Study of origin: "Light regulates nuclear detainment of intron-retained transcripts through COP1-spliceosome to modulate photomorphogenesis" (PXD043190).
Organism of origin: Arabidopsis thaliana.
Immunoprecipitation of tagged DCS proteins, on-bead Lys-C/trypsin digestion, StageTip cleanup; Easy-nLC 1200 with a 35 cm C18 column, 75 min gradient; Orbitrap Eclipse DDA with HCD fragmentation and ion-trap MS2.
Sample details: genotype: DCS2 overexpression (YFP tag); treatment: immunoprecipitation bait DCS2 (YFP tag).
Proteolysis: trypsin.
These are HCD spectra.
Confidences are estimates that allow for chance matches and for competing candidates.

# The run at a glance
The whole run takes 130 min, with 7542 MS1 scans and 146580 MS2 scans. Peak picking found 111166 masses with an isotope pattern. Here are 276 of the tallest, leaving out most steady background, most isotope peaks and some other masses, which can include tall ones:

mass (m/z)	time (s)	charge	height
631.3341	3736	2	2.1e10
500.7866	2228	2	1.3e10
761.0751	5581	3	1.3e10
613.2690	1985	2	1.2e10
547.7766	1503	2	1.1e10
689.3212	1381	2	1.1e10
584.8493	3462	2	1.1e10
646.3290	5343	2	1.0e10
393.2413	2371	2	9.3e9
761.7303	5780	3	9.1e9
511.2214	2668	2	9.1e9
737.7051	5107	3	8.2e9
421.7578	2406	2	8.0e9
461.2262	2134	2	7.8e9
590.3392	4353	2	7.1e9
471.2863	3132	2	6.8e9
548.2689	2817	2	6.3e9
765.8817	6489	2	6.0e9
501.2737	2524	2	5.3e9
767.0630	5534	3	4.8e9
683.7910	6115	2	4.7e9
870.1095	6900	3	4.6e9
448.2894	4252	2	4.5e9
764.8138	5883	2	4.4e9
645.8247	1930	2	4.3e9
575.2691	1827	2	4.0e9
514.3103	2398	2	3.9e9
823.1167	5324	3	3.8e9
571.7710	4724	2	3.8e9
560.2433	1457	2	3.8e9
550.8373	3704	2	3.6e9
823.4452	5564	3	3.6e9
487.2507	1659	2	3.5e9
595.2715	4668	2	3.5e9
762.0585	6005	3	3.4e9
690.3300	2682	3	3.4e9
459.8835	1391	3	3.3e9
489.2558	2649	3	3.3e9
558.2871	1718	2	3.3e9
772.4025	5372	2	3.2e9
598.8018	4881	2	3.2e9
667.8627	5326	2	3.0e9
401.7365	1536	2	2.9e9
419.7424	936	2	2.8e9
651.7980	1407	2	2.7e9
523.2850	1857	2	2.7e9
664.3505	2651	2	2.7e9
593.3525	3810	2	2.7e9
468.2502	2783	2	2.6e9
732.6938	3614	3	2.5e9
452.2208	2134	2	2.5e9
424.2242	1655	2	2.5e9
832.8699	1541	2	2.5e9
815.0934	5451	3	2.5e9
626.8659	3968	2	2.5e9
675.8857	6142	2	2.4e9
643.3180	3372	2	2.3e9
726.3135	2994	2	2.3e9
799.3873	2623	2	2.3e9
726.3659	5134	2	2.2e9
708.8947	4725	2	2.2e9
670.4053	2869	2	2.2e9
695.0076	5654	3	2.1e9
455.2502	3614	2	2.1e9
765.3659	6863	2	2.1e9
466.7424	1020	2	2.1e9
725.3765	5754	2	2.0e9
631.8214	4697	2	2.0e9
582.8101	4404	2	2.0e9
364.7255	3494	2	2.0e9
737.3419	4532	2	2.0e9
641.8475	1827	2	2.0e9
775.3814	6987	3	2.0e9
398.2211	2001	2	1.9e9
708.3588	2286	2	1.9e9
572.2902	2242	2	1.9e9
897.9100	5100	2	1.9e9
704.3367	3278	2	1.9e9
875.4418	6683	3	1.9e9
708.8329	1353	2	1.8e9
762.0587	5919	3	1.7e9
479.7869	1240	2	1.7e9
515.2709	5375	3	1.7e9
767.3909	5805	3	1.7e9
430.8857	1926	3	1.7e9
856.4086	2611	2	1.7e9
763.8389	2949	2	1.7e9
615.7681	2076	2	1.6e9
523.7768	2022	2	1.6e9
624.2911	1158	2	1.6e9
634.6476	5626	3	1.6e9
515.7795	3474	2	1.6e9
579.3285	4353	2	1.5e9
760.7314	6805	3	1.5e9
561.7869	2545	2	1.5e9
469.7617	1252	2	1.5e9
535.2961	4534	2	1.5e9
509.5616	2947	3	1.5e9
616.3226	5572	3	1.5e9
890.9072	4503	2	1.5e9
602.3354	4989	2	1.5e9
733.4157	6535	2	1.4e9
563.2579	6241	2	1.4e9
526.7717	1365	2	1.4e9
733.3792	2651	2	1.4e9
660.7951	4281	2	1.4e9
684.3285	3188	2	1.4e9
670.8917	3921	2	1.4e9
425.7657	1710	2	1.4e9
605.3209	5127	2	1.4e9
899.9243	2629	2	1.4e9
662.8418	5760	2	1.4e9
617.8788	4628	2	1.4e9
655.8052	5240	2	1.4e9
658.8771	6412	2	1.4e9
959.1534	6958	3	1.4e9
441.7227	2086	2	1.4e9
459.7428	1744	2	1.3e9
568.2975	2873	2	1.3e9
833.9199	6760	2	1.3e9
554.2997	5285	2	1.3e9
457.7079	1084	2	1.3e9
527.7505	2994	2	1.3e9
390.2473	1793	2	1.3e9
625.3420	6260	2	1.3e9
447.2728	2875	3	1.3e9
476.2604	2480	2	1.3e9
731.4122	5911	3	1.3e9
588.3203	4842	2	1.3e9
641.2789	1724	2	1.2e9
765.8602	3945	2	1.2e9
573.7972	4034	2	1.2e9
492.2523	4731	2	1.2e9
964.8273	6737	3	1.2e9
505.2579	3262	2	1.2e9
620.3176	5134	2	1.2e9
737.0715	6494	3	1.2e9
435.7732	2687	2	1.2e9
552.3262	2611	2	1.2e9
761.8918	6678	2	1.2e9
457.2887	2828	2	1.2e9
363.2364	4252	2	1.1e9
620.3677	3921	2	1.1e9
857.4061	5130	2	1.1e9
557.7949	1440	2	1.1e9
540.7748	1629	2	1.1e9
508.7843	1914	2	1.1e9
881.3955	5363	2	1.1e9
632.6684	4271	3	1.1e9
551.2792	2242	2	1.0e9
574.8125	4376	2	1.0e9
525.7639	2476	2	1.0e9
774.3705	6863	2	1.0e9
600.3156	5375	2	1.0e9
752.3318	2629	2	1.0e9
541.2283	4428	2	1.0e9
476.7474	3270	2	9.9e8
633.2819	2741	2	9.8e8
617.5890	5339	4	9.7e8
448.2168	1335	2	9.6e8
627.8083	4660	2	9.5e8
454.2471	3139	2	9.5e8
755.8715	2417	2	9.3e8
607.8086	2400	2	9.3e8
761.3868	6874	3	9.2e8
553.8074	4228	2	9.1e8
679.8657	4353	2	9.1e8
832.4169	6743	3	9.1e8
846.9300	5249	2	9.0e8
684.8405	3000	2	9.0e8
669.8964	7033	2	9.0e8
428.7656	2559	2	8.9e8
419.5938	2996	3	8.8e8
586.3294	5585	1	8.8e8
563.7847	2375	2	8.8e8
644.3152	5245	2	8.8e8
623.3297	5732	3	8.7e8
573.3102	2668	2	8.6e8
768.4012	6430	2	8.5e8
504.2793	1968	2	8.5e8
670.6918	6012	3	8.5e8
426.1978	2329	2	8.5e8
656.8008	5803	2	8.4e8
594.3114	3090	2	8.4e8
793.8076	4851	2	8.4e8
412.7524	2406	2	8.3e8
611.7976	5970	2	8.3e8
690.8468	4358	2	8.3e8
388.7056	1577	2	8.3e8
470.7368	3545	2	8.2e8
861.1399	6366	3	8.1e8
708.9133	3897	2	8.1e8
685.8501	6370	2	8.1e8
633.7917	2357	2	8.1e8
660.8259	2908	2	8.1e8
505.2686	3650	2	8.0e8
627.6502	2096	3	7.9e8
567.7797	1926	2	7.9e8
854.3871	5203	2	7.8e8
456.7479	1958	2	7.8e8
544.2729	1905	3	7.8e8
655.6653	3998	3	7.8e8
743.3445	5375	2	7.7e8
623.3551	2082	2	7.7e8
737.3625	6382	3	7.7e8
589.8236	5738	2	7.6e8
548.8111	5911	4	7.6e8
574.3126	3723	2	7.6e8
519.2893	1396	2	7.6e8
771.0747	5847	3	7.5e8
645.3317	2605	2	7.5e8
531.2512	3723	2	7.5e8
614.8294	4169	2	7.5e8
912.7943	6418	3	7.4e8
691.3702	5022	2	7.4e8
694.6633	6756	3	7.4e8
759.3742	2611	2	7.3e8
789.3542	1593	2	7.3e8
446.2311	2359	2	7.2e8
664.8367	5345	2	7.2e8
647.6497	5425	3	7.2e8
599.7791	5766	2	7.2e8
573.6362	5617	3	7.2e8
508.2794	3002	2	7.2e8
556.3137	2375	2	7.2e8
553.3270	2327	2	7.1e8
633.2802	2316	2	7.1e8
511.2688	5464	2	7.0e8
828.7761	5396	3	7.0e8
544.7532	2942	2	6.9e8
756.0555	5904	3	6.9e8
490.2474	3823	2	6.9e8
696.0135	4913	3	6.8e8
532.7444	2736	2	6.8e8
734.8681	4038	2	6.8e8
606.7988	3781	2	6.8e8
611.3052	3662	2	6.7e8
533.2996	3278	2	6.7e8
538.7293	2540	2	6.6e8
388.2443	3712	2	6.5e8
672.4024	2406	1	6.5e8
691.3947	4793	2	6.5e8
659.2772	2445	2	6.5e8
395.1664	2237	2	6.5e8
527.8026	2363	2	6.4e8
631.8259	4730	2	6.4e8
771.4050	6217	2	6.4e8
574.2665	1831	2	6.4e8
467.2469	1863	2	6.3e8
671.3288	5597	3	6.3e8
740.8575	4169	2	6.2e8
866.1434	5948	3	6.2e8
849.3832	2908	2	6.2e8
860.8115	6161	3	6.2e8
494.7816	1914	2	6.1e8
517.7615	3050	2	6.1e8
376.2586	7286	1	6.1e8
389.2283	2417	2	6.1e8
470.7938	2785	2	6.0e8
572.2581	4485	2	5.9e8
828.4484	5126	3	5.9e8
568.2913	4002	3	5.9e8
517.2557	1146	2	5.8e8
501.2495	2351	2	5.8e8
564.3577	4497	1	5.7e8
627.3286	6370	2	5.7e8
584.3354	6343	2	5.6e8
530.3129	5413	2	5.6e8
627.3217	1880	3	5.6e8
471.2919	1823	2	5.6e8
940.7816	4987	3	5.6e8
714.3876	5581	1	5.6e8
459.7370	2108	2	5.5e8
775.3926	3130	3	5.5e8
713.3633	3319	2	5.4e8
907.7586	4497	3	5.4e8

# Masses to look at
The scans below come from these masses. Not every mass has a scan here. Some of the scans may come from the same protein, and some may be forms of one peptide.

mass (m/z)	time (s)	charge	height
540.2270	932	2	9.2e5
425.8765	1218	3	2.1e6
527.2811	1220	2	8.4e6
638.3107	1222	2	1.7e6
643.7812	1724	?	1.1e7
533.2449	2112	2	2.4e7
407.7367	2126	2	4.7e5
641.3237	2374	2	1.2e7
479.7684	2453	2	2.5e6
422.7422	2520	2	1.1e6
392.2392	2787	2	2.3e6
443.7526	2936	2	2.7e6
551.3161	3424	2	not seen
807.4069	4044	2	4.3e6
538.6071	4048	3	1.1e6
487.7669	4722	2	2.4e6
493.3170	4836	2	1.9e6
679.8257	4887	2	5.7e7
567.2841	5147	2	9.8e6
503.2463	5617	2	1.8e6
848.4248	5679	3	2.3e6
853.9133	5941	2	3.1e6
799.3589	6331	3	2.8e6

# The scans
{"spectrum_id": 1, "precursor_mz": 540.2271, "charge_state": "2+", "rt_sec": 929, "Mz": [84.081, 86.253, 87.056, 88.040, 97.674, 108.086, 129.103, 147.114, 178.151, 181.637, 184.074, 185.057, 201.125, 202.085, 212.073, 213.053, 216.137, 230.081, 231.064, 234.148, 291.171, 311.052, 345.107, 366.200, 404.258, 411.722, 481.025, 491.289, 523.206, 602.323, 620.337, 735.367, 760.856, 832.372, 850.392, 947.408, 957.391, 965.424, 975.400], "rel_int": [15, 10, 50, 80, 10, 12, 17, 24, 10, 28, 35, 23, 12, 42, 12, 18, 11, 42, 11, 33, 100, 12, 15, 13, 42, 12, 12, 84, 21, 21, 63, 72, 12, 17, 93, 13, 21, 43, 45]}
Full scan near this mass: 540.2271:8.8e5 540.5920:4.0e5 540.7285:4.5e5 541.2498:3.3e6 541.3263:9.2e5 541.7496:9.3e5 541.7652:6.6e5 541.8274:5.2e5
Peaks accounted for:
mz,ion
291.171,y3
850.392,y8
491.289,y5
88.040,Imm-D
735.367,y7
620.337,y6
87.056,a1
965.424,y9
202.085,a2
230.081,b2
404.258,y4
234.148,y2
147.114,y1
602.323,y6-H2O
213.053,b2-NH3
832.372,y8-H2O
129.103,y1-H2O
84.081,Imm-K-NH3
345.107,b3
947.408,y9-H2O
201.125,SL internal
212.073,b2-H2O
231.064,DD internal
216.137,y2-H2O
Top candidate: NDDDESLGSK
Conf.: almost certain

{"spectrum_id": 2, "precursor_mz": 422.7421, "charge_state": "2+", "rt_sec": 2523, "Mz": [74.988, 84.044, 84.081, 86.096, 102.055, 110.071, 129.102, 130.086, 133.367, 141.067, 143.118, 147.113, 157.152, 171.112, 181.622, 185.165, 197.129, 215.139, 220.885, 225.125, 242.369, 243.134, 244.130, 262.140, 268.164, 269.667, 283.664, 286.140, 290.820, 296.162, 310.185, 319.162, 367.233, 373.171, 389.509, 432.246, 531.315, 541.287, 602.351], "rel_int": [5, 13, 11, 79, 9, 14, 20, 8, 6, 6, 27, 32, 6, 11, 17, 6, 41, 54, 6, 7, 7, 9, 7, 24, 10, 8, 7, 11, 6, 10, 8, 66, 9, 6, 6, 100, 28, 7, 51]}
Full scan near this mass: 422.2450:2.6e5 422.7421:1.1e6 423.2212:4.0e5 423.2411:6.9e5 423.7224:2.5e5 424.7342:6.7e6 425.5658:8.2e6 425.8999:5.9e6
Peaks accounted for:
mz,ion
432.246,y4
86.096,Imm-L/I
319.162,y3
215.139,a2
602.351,y6
147.113,y1
531.315,y5
143.118,AV-CO internal
262.140,y2
129.102,y1-H2O
84.044,Imm-E-H2O
286.140,LGD internal
84.081,Imm-K-NH3
171.112,AV internal
296.162,b3-H2O
102.055,a1
243.134,b2
130.086,y1-NH3
225.125,b2-H2O
244.130,y2-H2O
Top candidate: ELAVLGDK
Conf.: almost certain

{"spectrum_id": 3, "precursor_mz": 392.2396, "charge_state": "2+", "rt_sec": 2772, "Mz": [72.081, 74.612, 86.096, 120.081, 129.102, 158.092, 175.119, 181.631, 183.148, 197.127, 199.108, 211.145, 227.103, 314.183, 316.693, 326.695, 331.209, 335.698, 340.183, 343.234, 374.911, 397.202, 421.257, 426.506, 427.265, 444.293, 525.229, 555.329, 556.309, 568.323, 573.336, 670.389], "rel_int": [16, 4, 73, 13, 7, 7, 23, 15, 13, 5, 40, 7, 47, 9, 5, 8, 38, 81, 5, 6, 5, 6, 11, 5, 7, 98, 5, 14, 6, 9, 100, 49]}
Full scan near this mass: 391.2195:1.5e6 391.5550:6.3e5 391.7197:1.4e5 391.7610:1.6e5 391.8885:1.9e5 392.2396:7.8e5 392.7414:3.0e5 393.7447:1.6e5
Peaks accounted for:
mz,ion
573.336,y5
444.293,y4
335.698,y6++
86.096,Imm-L/I
670.389,y6
227.103,PE internal
199.108,PE-CO internal
331.209,y3
175.119,y1
72.081,Imm-V
555.329,y5-H2O
183.148,a2
314.183,y3-NH3
326.695,y6-H2O++
427.265,y4-NH3
158.092,y1-NH3
211.145,b2
556.309,y5-NH3
340.183,b3
Top candidate: LPEIGVR
Conf.: almost certain

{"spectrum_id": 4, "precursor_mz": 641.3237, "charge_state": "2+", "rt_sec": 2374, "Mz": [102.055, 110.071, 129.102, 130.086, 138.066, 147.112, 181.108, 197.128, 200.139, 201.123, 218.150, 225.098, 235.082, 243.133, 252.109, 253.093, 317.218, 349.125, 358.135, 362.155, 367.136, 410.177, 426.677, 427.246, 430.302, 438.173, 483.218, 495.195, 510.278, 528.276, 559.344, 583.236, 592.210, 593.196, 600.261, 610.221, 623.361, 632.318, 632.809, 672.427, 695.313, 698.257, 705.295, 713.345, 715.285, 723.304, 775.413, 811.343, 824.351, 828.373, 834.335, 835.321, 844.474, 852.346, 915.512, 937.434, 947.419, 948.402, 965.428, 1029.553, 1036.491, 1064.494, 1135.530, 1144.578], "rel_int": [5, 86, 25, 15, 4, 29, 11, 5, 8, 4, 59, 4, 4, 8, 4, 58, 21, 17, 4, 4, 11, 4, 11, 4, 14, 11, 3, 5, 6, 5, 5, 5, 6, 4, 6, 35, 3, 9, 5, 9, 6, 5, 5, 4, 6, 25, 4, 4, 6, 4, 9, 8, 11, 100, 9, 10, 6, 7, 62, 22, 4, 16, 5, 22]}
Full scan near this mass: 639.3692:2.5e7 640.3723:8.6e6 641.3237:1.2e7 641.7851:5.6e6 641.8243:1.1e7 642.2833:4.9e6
Peaks accounted for:
mz,ion
852.346,b8
110.071,Imm-H
965.428,b9
218.150,y2
253.093,b2
610.221,b6
147.112,y1
129.102,y1-H2O
723.304,b7
1144.578,y11
1029.553,y10
317.218,y3
349.125,b3-H2O
1064.494,b10
130.086,y1-NH3
430.302,y4
438.173,b4
426.677,b8++
844.474,y8
367.136,b3
937.434,a9
632.318,prec-H2O++
834.335,b8-H2O
672.427,y6
915.512,y9
835.321,b8-NH3
200.139,y2-H2O
243.133,LE internal
948.402,b9-NH3
824.351,a8
947.419,b9-H2O
695.313,a7
592.210,b6-H2O
102.055,Imm-E
559.344,y5
632.809,prec-NH3++
1135.530,b11
705.295,b7-H2O
495.195,b5
362.155,b7++
225.098,a2
410.177,a4
358.135,DNAG internal
201.123,y2-NH3
235.082,b2-H2O
593.196,b6-NH3
483.218,b9++
Top candidate: HDNAGDLELVAK
Conf.: almost certain

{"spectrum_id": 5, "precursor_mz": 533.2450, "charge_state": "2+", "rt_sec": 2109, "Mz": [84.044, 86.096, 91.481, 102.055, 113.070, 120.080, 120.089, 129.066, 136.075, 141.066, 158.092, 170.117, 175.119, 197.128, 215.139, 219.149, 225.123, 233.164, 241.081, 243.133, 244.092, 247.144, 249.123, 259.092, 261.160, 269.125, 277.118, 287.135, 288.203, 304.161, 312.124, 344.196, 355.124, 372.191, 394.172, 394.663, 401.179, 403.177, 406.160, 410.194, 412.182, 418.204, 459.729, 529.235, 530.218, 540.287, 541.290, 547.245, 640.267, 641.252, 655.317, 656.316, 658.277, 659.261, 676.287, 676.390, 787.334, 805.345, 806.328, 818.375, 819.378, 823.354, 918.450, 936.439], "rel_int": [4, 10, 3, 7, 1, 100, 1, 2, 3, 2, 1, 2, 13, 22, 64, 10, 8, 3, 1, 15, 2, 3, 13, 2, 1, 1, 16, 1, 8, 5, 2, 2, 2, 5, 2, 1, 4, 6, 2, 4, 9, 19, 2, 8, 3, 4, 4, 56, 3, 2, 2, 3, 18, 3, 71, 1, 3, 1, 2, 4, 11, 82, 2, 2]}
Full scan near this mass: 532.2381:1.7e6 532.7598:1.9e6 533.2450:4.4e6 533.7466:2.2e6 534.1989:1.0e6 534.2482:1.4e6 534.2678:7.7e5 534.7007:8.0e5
Peaks accounted for:
mz,ion
120.080,Imm-F
823.354,y6
676.287,y5
215.139,a2
547.245,y4
418.204,y3
658.277,y5-H2O
277.118,FE internal
243.133,b2
175.119,y1
249.123,FE-CO internal
86.096,Imm-L/I
412.182,y6++
225.123,b2-H2O
529.235,y4-H2O
102.055,a1
403.177,y6-H2O++
372.191,b3-H2O
304.161,y2
84.044,Imm-E-H2O
401.179,y3-NH3
659.261,y5-NH3
233.164,LF-CO internal
530.218,y4-NH3
806.328,y6-NH3
936.439,y7
244.092,EN internal
406.160,FEE internal
259.092,EE internal
261.160,LF internal
805.345,y6-H2O
158.092,y1-NH3
241.081,EE-H2O internal
287.135,y2-NH3
Top candidate: ELFEENER
Conf.: almost certain

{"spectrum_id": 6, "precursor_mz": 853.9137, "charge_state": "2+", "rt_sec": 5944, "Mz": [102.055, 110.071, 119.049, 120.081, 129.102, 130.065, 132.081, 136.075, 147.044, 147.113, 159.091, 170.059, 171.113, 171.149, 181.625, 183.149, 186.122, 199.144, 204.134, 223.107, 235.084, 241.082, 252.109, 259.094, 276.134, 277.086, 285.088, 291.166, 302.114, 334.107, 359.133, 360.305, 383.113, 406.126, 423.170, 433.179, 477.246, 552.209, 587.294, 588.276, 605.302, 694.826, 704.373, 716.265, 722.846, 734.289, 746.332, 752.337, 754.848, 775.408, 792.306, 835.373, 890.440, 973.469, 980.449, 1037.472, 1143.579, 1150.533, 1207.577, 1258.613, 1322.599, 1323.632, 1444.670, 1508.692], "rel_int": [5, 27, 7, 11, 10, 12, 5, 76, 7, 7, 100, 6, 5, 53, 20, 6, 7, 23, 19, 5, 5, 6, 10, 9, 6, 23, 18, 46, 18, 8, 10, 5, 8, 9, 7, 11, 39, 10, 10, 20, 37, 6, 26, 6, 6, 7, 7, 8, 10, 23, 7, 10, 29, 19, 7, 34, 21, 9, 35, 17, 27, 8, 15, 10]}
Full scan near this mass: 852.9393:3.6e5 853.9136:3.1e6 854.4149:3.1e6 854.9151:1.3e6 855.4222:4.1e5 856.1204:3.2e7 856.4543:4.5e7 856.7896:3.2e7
Peaks accounted for:
mz,ion
159.091,Imm-W
171.149,a2
291.166,y3
477.246,y4
605.302,y5
1207.577,y11
1037.472,y9
890.440,y8
1322.599,y12
704.373,y6
199.144,b2
775.408,y7
1143.579,y11-CH4SO
588.276,y5-NH3
973.469,y9-CH4SO
204.134,y2
302.114,WD internal
1258.613,y12-CH4SO
433.179,DGLM(ox) internal
129.102,y1-H2O
359.133,WDG internal
587.294,y5-H2O
754.848,y13++
1508.692,y13
334.107,M(ox)DA internal
746.332,y13-NH3++
186.122,y2-H2O
147.113,y1
722.846,y13-CH4SO++
171.113,GL internal
Top candidate: VVWDGLM(ox)DAVQWSGK
Conf.: almost certain

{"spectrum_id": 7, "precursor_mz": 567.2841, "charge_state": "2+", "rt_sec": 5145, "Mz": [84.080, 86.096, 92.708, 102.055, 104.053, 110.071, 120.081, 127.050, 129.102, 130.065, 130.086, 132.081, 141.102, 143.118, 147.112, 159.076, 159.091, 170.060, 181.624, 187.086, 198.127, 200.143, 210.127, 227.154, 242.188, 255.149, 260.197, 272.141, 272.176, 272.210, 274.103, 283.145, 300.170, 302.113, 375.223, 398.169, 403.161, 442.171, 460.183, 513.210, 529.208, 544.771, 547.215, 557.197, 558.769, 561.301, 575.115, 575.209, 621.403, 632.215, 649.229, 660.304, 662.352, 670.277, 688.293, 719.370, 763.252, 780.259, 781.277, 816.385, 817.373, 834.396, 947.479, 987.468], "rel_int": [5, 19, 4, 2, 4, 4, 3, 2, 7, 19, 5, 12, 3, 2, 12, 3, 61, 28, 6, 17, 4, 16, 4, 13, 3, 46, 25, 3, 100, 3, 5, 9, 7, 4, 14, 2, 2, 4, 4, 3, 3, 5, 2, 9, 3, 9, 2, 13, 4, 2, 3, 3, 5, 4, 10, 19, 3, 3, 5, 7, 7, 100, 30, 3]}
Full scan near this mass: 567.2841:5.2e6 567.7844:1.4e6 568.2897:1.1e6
Peaks accounted for:
mz,ion
272.176,a2
834.396,y7
159.091,Imm-W
947.479,y8
260.197,y2
719.370,y6
86.096,Imm-L/I
375.223,y3
147.112,y1
561.301,y4
300.170,b2
817.373,y7-NH3
129.102,y1-H2O
816.385,y7-H2O
662.352,y5
130.086,y1-NH3
274.103,N(deam)GT internal
84.080,Imm-K-NH3
460.183,N(deam)GTW internal
302.113,WD internal
558.769,prec-NH3++
242.188,y2-H2O
159.076,GT internal
403.161,TWD internal
398.169,b3-NH3
Top candidate: WIN(deam)GTWDLK
Conf.: almost certain

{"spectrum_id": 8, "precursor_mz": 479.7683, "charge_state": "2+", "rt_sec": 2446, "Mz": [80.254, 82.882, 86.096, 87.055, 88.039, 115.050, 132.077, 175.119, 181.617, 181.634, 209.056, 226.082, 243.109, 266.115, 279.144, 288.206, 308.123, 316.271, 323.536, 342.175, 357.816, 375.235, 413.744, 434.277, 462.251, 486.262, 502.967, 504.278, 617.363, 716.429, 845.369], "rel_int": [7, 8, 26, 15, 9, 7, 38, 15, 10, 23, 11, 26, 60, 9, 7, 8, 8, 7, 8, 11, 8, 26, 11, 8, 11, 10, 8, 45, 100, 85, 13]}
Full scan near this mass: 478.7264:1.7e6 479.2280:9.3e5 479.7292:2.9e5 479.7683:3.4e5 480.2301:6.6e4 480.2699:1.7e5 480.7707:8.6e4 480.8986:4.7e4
Peaks accounted for:
mz,ion
617.363,y5
716.429,y6
243.109,b2
504.278,y4
86.096,Imm-L/I
375.235,y3
226.082,b2-NH3
87.055,a1
175.119,y1
413.744,y7-H2O++
342.175,b3
486.262,y4-H2O
288.206,y2
Top candidate: NQVLESLR
Conf.: almost certain

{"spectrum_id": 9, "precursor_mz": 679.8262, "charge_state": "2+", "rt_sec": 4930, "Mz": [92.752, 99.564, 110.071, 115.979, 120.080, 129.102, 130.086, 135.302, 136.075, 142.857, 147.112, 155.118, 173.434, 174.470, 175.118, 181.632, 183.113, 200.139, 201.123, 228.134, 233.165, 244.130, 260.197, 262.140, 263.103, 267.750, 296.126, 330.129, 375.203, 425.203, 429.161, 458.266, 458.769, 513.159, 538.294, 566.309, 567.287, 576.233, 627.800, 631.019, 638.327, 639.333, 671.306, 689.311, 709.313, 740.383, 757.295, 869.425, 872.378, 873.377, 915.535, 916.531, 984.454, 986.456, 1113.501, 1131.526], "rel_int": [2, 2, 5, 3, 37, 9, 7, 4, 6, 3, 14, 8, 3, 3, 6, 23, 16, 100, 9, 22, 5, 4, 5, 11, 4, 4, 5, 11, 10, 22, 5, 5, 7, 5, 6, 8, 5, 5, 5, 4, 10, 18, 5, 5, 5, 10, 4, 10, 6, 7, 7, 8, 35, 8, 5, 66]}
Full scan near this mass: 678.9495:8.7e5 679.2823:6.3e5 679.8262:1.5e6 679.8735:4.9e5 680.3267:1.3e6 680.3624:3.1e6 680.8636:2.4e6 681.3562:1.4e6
Peaks accounted for:
mz,ion
200.139,a2
1131.526,y9
120.080,Imm-F
984.454,y8
425.203,y3
228.134,b2
639.333,y5
147.112,y1
262.140,y2
375.203,b3
869.425,y7
740.383,y6
129.102,y1-H2O
130.086,y1-NH3
136.075,Imm-Y
1113.501,y9-H2O
263.103,FD internal
244.130,y2-H2O
Top candidate: NLFDETTLYDK
Conf.: almost certain

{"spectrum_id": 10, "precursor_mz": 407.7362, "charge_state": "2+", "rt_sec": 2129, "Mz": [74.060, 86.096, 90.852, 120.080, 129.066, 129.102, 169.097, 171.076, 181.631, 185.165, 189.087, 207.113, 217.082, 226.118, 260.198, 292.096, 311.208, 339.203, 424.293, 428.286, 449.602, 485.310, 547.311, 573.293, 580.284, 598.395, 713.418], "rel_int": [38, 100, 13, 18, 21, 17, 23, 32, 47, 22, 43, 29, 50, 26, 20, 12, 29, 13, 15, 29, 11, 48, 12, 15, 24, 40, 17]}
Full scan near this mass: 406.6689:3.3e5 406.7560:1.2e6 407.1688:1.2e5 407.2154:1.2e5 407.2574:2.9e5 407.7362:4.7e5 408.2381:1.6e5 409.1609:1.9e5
Peaks accounted for:
mz,ion
86.096,Imm-L/I
217.082,b2
485.310,y5
189.087,a2
598.395,y6
74.060,a1
428.286,y4
226.118,GPA internal
169.097,PA internal
260.198,y2
129.102,y1-H2O
713.418,y7
339.203,LGPA internal
Top candidate: TDLGPALK
Conf.: highly likely

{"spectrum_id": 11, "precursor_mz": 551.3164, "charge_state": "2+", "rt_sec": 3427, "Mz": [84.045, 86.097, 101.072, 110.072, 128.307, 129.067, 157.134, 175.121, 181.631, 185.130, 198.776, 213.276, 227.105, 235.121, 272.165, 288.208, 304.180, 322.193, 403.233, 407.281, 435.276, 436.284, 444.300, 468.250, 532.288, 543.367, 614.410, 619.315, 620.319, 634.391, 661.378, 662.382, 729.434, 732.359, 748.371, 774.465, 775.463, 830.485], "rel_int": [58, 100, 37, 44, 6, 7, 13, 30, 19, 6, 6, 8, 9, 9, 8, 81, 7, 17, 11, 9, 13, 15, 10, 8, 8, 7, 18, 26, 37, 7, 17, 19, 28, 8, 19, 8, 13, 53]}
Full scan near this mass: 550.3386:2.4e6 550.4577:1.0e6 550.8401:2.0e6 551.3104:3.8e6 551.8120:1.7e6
Peaks accounted for:
mz,ion
86.097,Imm-L/I
830.485,y8
175.121,y1
729.434,y7
614.410,y6
444.300,y4
272.165,b3
543.367,y5
Top candidate: TGITDAVVVAR
Conf.: almost certain
Further peaks fit a co-eluting peptide: IALHPELQQSEDLR, charge 3, m/z 550.29; its peaks: b2 185.130, y2 288.208, y3 403.233, b4 435.276, y5 619.315, b6 661.378, b7 774.465

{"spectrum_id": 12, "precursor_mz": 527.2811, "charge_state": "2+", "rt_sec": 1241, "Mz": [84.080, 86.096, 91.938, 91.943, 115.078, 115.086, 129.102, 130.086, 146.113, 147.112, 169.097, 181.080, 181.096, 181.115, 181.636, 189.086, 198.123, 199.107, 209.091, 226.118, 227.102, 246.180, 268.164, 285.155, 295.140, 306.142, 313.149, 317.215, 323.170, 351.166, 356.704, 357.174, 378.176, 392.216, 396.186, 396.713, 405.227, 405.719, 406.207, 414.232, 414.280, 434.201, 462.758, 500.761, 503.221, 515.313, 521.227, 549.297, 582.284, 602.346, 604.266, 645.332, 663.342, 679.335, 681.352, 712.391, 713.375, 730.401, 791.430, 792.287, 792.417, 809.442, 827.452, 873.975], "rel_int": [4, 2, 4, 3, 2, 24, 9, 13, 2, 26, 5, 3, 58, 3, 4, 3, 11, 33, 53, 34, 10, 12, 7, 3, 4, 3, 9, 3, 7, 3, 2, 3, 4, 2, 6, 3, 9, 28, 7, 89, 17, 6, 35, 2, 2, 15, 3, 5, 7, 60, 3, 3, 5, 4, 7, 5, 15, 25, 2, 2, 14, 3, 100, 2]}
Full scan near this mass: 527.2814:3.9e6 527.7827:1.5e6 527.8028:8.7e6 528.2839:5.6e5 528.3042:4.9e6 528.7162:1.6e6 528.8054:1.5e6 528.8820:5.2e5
Peaks accounted for:
mz,ion
827.452,y8
414.232,y8++
602.346,y6
209.091,b2-H2O
462.758,y9++
226.118,PQ internal
199.107,a2
405.719,y8-NH3++
147.112,y1
730.401,y7
713.375,y7-NH3
515.313,y5
130.086,y1-NH3
246.180,y2
198.123,PQ-CO internal
227.102,b2
129.102,y1-H2O
405.227,y8-H2O++
313.149,PQS internal
582.284,PQSTPA internal
268.164,PAV internal
323.170,PPQ internal
434.201,b4-H2O
712.391,y7-H2O
169.097,PA internal
295.140,PQS-H2O internal
84.080,Imm-K-NH3
189.086,ST internal
306.142,b3-H2O
357.174,STPA internal
317.215,y3
809.442,y8-H2O
521.227,b5-H2O
356.704,y7-H2O++
Top candidate: EPPQSTPAVK
Conf.: almost certain

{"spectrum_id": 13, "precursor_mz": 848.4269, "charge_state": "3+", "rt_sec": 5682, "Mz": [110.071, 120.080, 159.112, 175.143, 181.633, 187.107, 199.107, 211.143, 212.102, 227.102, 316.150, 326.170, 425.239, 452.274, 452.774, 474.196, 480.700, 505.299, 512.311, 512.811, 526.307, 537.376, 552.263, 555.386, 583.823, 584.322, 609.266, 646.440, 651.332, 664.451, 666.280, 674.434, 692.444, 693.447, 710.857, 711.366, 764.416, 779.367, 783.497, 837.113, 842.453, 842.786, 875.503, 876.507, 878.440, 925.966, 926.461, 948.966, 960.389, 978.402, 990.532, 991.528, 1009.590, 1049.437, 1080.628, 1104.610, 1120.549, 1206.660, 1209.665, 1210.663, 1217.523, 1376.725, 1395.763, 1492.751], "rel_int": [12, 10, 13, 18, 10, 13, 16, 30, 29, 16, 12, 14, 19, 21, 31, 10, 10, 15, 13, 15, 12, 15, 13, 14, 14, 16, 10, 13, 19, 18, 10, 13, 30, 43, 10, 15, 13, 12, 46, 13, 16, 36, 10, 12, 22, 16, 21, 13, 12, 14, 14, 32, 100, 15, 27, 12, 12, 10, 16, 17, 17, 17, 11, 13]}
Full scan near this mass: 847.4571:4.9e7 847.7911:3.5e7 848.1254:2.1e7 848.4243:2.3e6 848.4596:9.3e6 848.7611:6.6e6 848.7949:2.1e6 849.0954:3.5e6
Peaks accounted for:
mz,ion
1009.590,y9
783.497,y7
1080.628,y10
651.332,PEPVEV internal
425.239,PVEV internal
1217.523,b14-H2O
1210.663,y11 isotope
1209.665,y11
1049.437,b12
505.299,y9++
978.402,b11
326.170,EPV internal
552.263,PEPVE internal
960.389,b11-H2O
316.150,SVE internal
1395.763,y13
Top candidate: SSDSGSTSPTAAVSVEAPEPVEVIVK
Conf.: highly likely

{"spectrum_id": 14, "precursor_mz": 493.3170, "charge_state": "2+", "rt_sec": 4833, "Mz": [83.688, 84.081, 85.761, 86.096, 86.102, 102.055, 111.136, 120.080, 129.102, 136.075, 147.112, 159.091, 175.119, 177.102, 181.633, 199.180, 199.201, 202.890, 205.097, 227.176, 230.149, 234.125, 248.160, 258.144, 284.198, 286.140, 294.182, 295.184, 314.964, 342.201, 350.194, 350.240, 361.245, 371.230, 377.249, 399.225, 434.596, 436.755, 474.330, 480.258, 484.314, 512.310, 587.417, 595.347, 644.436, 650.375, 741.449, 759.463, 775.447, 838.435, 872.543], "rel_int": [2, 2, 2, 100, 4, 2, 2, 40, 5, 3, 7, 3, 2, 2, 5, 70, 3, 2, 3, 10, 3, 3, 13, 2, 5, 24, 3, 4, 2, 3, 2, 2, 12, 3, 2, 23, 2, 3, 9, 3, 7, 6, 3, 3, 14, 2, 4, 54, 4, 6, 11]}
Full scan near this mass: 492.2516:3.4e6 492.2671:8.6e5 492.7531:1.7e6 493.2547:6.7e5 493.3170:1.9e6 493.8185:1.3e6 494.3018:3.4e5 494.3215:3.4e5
Peaks accounted for:
mz,ion
86.096,Imm-L/I
199.180,a2
759.463,y7
286.140,IDG internal
399.225,b4
644.436,y6
248.160,y2
361.245,y3
872.543,y8
227.176,b2
474.330,y4
484.314,prec-H2O++
147.112,y1
512.310,b5
129.102,y1-H2O
284.198,GIL internal
741.449,y7-H2O
230.149,y2-H2O
587.417,y5
342.201,b3
371.230,y7-H2O++
84.081,Imm-K-NH3
Top candidate: LIDGILLTK
Conf.: almost certain

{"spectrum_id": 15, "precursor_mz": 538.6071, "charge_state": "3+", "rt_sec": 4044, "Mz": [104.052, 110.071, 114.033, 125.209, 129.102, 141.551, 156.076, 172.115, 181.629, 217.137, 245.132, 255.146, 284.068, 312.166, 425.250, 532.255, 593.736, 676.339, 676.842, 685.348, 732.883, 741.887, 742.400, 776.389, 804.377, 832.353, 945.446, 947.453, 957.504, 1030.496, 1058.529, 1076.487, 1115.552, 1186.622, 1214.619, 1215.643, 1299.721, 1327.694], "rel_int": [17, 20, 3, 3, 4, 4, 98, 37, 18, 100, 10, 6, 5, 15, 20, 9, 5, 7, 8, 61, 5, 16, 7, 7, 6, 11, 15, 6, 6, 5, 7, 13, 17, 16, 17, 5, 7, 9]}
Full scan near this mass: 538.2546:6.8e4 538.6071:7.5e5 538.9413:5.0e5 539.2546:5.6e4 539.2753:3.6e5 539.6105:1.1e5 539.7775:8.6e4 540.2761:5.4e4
Peaks accounted for:
mz,ion
217.137,a2
156.076,y1
685.348,y12++
110.071,Imm-H
425.250,y4
104.052,Imm-M
741.887,y13++
312.166,y3
1076.487,b9
245.132,b2
532.255,YRPD internal
676.842,y12-NH3++
676.339,y12-H2O++
776.389,b6
255.146,y2
947.453,b8
732.883,y13-H2O++
Top candidate: MIYRPDNGEILGVH
Conf.: almost certain

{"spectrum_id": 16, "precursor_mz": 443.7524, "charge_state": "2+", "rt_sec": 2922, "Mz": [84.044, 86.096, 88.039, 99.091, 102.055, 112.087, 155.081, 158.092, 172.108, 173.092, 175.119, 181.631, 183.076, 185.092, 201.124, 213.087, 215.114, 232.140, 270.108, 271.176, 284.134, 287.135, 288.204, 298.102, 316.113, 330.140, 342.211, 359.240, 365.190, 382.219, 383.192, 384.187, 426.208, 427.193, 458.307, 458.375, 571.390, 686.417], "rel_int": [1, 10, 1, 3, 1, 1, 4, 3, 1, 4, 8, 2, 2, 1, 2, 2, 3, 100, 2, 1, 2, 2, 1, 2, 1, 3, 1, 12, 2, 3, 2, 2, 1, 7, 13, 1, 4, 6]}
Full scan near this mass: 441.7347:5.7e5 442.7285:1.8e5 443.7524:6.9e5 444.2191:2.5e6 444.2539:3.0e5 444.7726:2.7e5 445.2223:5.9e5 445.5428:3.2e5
Peaks accounted for:
mz,ion
232.140,y2
458.307,y4
86.096,Imm-L/I
175.119,y1
686.417,y6
173.092,a2
215.114,y2-NH3
158.092,y1-NH3
183.076,b2-H2O
88.039,Imm-D
102.055,Imm-E
112.087,Imm-R-NH3
84.044,Imm-E-H2O
Top candidate: AELDIIGR
Conf.: about even
Could also be: EAVELLGR - less likely
The evidence is split between these peptides.

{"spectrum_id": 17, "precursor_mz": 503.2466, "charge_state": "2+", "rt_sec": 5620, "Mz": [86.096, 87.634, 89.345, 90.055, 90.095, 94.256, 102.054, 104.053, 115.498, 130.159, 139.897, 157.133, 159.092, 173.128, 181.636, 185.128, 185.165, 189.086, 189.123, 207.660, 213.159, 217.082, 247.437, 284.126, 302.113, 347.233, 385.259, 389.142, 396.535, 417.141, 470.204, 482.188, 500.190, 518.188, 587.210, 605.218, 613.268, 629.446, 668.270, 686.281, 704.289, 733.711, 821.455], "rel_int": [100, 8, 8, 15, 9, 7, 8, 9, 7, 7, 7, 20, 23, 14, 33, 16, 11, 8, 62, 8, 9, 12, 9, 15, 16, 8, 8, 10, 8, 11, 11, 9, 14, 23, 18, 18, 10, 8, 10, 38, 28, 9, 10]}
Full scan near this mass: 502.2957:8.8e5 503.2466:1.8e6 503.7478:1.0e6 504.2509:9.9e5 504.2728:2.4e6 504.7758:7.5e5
Peaks accounted for:
mz,ion
86.096,Imm-L/I
189.123,y2
686.281,b6-H2O
704.289,b6
159.092,Imm-W
518.188,b4
605.218,b5
587.210,b5-H2O
302.113,DW internal
90.055,y1
217.082,b2
417.141,DWD internal
185.165,VI-CO internal
389.142,WDS internal
213.159,VI internal
189.086,a2
Top candidate: TDWDSVIVA
Conf.: almost certain

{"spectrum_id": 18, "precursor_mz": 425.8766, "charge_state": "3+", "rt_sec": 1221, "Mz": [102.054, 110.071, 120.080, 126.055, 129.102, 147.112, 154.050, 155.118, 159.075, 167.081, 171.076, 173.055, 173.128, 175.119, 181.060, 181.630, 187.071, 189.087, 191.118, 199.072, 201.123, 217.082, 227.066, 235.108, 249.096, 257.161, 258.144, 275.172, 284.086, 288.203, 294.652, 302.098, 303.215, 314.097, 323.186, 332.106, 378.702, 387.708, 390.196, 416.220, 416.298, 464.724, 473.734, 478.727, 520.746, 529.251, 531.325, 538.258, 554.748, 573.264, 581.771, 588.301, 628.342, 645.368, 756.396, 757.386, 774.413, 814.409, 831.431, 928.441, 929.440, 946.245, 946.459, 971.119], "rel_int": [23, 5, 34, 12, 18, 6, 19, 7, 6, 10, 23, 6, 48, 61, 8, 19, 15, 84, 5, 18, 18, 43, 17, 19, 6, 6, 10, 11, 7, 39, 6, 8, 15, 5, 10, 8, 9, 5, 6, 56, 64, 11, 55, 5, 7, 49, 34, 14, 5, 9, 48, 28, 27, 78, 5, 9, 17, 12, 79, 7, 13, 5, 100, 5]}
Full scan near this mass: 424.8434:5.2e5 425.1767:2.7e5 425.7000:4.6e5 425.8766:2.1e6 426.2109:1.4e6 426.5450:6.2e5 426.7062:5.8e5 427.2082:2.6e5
Peaks accounted for:
mz,ion
946.459,y8
189.087,SE-CO internal
831.431,y7
645.368,y5
416.298,y3
175.119,y1
416.220,y7++
473.734,y8++
529.251,y9-H2O++
581.771,y10++
173.128,a2
217.082,SE internal
288.203,y2
531.325,y4
628.342,y5-NH3
102.054,Imm-E
201.123,b2
199.072,SE-H2O internal
774.413,y6
187.071,GE internal
538.258,y9++
929.440,y8-NH3
814.409,y7-NH3
464.724,y8-H2O++
323.186,y5++
757.386,y6-NH3
378.702,y6-H2O++
332.106,SED internal
302.098,EDG internal
928.441,y8-H2O
284.086,EDG-H2O internal
159.075,GE-CO internal
173.055,DG internal
257.161,y4-H2O++
387.708,y6++
756.396,y6-H2O
314.097,SED-H2O internal
Top candidate: LSEDGENDKLR
Conf.: almost certain

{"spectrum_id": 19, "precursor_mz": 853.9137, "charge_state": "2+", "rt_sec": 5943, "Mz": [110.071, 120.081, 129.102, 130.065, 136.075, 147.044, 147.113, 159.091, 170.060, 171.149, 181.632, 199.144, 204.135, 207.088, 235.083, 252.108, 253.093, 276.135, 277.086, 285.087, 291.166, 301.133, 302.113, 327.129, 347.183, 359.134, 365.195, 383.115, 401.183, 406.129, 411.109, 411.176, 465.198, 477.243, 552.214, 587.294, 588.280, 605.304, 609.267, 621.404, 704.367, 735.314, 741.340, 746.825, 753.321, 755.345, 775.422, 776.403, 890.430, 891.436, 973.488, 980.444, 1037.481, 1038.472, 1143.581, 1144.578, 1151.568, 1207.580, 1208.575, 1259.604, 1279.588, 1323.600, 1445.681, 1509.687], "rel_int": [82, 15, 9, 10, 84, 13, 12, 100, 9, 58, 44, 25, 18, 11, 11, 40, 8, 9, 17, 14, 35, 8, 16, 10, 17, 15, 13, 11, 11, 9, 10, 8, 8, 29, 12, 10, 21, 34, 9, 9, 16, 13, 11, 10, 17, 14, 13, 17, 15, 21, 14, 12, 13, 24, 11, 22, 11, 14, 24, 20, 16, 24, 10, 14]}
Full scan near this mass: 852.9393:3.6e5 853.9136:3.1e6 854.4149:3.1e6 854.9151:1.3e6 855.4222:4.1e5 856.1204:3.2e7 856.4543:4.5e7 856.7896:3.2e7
Same precursor as scan 6 and at about the same time. Shared peaks include that scan's y3, y4, y5, y6, y7, y8, y9 and y11.
Peaks accounted for:
mz,ion
159.091,Imm-W
171.149,a2
291.166,y3
605.304,y5
477.243,y4
199.144,b2
588.280,y5-NH3
204.135,y2
704.367,y6
890.430,y8
359.134,WDG internal
1207.580,y11
775.422,y7
1037.481,y9
147.113,y1
401.183,VWD internal
1143.581,y11-CH4SO
587.294,y5-H2O
129.102,y1-H2O
Top candidate: VVWDGLM(ox)DAVQWSGK
Conf.: almost certain

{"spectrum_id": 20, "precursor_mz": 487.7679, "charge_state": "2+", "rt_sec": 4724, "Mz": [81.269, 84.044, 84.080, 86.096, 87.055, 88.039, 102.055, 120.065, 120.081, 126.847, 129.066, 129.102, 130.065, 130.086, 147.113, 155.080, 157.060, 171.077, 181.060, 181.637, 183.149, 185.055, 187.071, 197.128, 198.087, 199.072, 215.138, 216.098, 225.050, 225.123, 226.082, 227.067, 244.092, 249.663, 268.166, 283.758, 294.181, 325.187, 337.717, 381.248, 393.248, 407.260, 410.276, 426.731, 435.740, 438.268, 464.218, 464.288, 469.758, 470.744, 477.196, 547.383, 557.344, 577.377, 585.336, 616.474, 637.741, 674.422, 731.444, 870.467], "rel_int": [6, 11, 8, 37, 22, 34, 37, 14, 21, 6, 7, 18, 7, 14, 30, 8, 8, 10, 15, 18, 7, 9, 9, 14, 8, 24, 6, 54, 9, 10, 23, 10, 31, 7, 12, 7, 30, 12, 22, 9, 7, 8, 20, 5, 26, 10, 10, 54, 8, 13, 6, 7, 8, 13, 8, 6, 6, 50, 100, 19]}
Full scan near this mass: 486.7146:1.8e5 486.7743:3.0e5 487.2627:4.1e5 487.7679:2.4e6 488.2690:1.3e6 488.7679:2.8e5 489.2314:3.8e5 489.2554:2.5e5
Peaks accounted for:
mz,ion
731.444,y7
216.098,a2
464.288,y4
674.422,y6
102.055,Imm-E
86.096,Imm-L/I
244.092,b2
147.113,y1
294.181,y2
226.082,b2-H2O
87.055,a1
337.717,y6++
120.081,Imm-F
129.102,y1-H2O
130.086,y1-NH3
268.166,GPL internal
325.187,GPLG internal
84.044,Imm-E-H2O
227.067,b2-NH3
381.248,PLGL internal
187.071,EG internal
84.080,Imm-K-NH3
407.260,y3
155.080,GP internal
Top candidate: NEGPLGLFK
Conf.: almost certain

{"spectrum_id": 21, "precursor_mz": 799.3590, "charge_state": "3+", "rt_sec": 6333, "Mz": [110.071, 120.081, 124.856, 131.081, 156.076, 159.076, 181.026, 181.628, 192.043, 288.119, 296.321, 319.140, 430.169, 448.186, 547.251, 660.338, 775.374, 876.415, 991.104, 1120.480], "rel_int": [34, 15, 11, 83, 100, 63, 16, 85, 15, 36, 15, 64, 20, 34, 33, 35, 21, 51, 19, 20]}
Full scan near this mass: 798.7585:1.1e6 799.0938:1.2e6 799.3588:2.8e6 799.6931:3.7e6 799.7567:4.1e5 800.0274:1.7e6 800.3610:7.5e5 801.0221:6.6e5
Peaks accounted for:
mz,ion
156.076,y1
131.081,a2
319.140,y2
159.076,b2
876.415,y7
288.119,b3
660.338,y5
110.071,Imm-H
448.186,y3
547.251,y4
775.374,y6
430.169,y3-H2O
120.081,Imm-F
Top candidate: SAESFAEHFTNEGLTDLVEYH
Conf.: highly likely

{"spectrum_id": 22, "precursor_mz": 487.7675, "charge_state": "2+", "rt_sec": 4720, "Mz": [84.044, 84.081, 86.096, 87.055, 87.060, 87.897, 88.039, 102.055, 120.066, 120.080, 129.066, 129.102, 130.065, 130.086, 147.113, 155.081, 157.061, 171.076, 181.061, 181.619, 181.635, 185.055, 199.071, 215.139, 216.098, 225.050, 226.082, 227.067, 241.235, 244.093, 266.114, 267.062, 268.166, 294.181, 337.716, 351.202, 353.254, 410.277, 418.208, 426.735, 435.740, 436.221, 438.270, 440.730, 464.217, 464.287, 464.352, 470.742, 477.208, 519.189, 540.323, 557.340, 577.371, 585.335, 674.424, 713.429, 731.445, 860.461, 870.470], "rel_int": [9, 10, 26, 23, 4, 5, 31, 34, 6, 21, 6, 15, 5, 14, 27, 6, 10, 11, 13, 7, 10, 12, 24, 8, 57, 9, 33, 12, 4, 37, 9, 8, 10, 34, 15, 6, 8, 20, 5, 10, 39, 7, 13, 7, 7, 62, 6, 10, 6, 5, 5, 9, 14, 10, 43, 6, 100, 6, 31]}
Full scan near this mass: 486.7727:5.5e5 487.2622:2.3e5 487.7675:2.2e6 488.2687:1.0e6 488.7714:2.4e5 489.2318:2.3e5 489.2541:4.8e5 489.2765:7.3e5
Same precursor as scan 20 and at about the same time. Recurring here: scan 20's b2, y1, y2, y4, y6, y6++ and y7.
Peaks accounted for:
mz,ion
731.445,y7
464.287,y4
216.098,a2
674.424,y6
244.093,b2
102.055,Imm-E
294.181,y2
226.082,b2-H2O
147.113,y1
86.096,Imm-L/I
87.055,a1
120.080,Imm-F
129.102,y1-H2O
337.716,y6++
577.371,y5
130.086,y1-NH3
227.067,b2-NH3
84.081,Imm-K-NH3
268.166,GPL internal
84.044,Imm-E-H2O
155.081,GP internal
Top candidate: NEGPLGLFK
Conf.: almost certain

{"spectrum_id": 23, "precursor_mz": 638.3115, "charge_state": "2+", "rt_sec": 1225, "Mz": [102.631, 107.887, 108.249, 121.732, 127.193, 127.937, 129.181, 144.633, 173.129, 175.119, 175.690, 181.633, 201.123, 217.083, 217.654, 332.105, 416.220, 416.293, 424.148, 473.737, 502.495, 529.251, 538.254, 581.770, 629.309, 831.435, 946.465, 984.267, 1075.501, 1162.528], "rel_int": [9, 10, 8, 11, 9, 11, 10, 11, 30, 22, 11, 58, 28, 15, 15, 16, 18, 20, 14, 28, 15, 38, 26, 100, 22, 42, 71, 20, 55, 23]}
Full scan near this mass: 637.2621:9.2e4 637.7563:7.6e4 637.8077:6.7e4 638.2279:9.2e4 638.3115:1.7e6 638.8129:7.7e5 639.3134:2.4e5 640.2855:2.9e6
The same neutral mass as scan 18, at another charge and at about the same time. Recurring here: scan 18's b2, y1, y7, y7++, y8, y8++, y9++ and y10++.
Peaks accounted for:
mz,ion
581.770,y10++
946.465,y8
1075.501,y9
831.435,y7
529.251,y9-H2O++
173.129,a2
473.737,y8++
201.123,b2
538.254,y9++
1162.528,y10
175.119,y1
629.309,prec-H2O++
416.220,y7++
217.083,SE internal
Top candidate: LSEDGENDKLR
Conf.: almost certain

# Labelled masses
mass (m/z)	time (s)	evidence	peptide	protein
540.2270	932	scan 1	NDDDESLGSK	LIL3.1
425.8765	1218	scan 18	LSEDGENDKLR	PPC4-2
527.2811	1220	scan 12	EPPQSTPAVK	LIL3.1
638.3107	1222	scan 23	LSEDGENDKLR	PPC4-2
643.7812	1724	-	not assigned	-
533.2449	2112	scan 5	ELFEENER	Gb|AAD26879.1 (Q9FG63)
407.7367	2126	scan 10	TDLGPALK	AT4g30600/F17I23_60 (Q9M0A0)
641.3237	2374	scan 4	HDNAGDLELVAK	Gb|AAD26879.1 (Q9FG63)
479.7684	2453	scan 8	NQVLESLR	KIN11
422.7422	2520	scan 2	ELAVLGDK	PPC4-2 (or a close relative)
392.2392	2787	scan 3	LPEIGVR	Putative mitochondrial carrier protein (Q9SJ70)
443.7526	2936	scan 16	AELDIIGR (only a guess)	-
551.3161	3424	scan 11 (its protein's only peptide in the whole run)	TGITDAVVVAR	OFUT29 (rests on one peptide)
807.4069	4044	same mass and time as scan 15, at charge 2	MIYRPDNGEILGVH	LPD1 (or a close relative)
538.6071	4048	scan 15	MIYRPDNGEILGVH	LPD1 (or a close relative)
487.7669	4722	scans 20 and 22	NEGPLGLFK	Putative mitochondrial carrier protein (Q9SJ70)
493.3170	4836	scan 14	LIDGILLTK	AT4g30600/F17I23_60 (Q9M0A0)
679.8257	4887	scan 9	NLFDETTLYDK	LIL3.1
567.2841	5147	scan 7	WIN(deam)GTWDLK	LIL3.1
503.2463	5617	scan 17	TDWDSVIVA	LIL3.1
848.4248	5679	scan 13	SSDSGSTSPTAAVSVEAPEPVEVIVK	LIL3.1
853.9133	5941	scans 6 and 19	VVWDGLM(ox)DAVQWSGK	Gb|AAD26879.1 (Q9FG63)
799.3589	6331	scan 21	SAESFAEHFTNEGLTDLVEYH	Gb|AAD26879.1 (Q9FG63)

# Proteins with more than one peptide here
- Scans 1, 7, 9, 12, 13 and 17: 6 peptides of Light-harvesting complex-like protein 3 isotype 1, chloroplastic (LIL3.1, Q9SYX1). These scans cover residues 41-76, 107-115, 123-131, 233-243 and 251-260 of its 262 residues.
- Scans 2, 18 and 23: 2 peptides of Probable protein phosphatase 2C 21 (PPC4-2, O81716). These scans cover residues 13-23 and 110-117 of its 355 residues. 1 of the peptides could also come from a close relative.
- Scans 3, 20 and 22: 2 peptides of Putative mitochondrial carrier protein (At2g35800, Q9SJ70). These scans cover residues 583-589 and 791-799 of its 844 residues.
- Scans 4, 5, 6, 19 and 21: 4 peptides of Gb|AAD26879.1 (Q9FG63). These scans cover residues 57-68, 154-161, 242-262 and 312-326 of its 429 residues.
- Scans 10 and 14: 2 peptides of AT4g30600/F17I23_60 (At4g30600, Q9M0A0). These scans cover residues 346-353 and 578-586 of its 634 residues.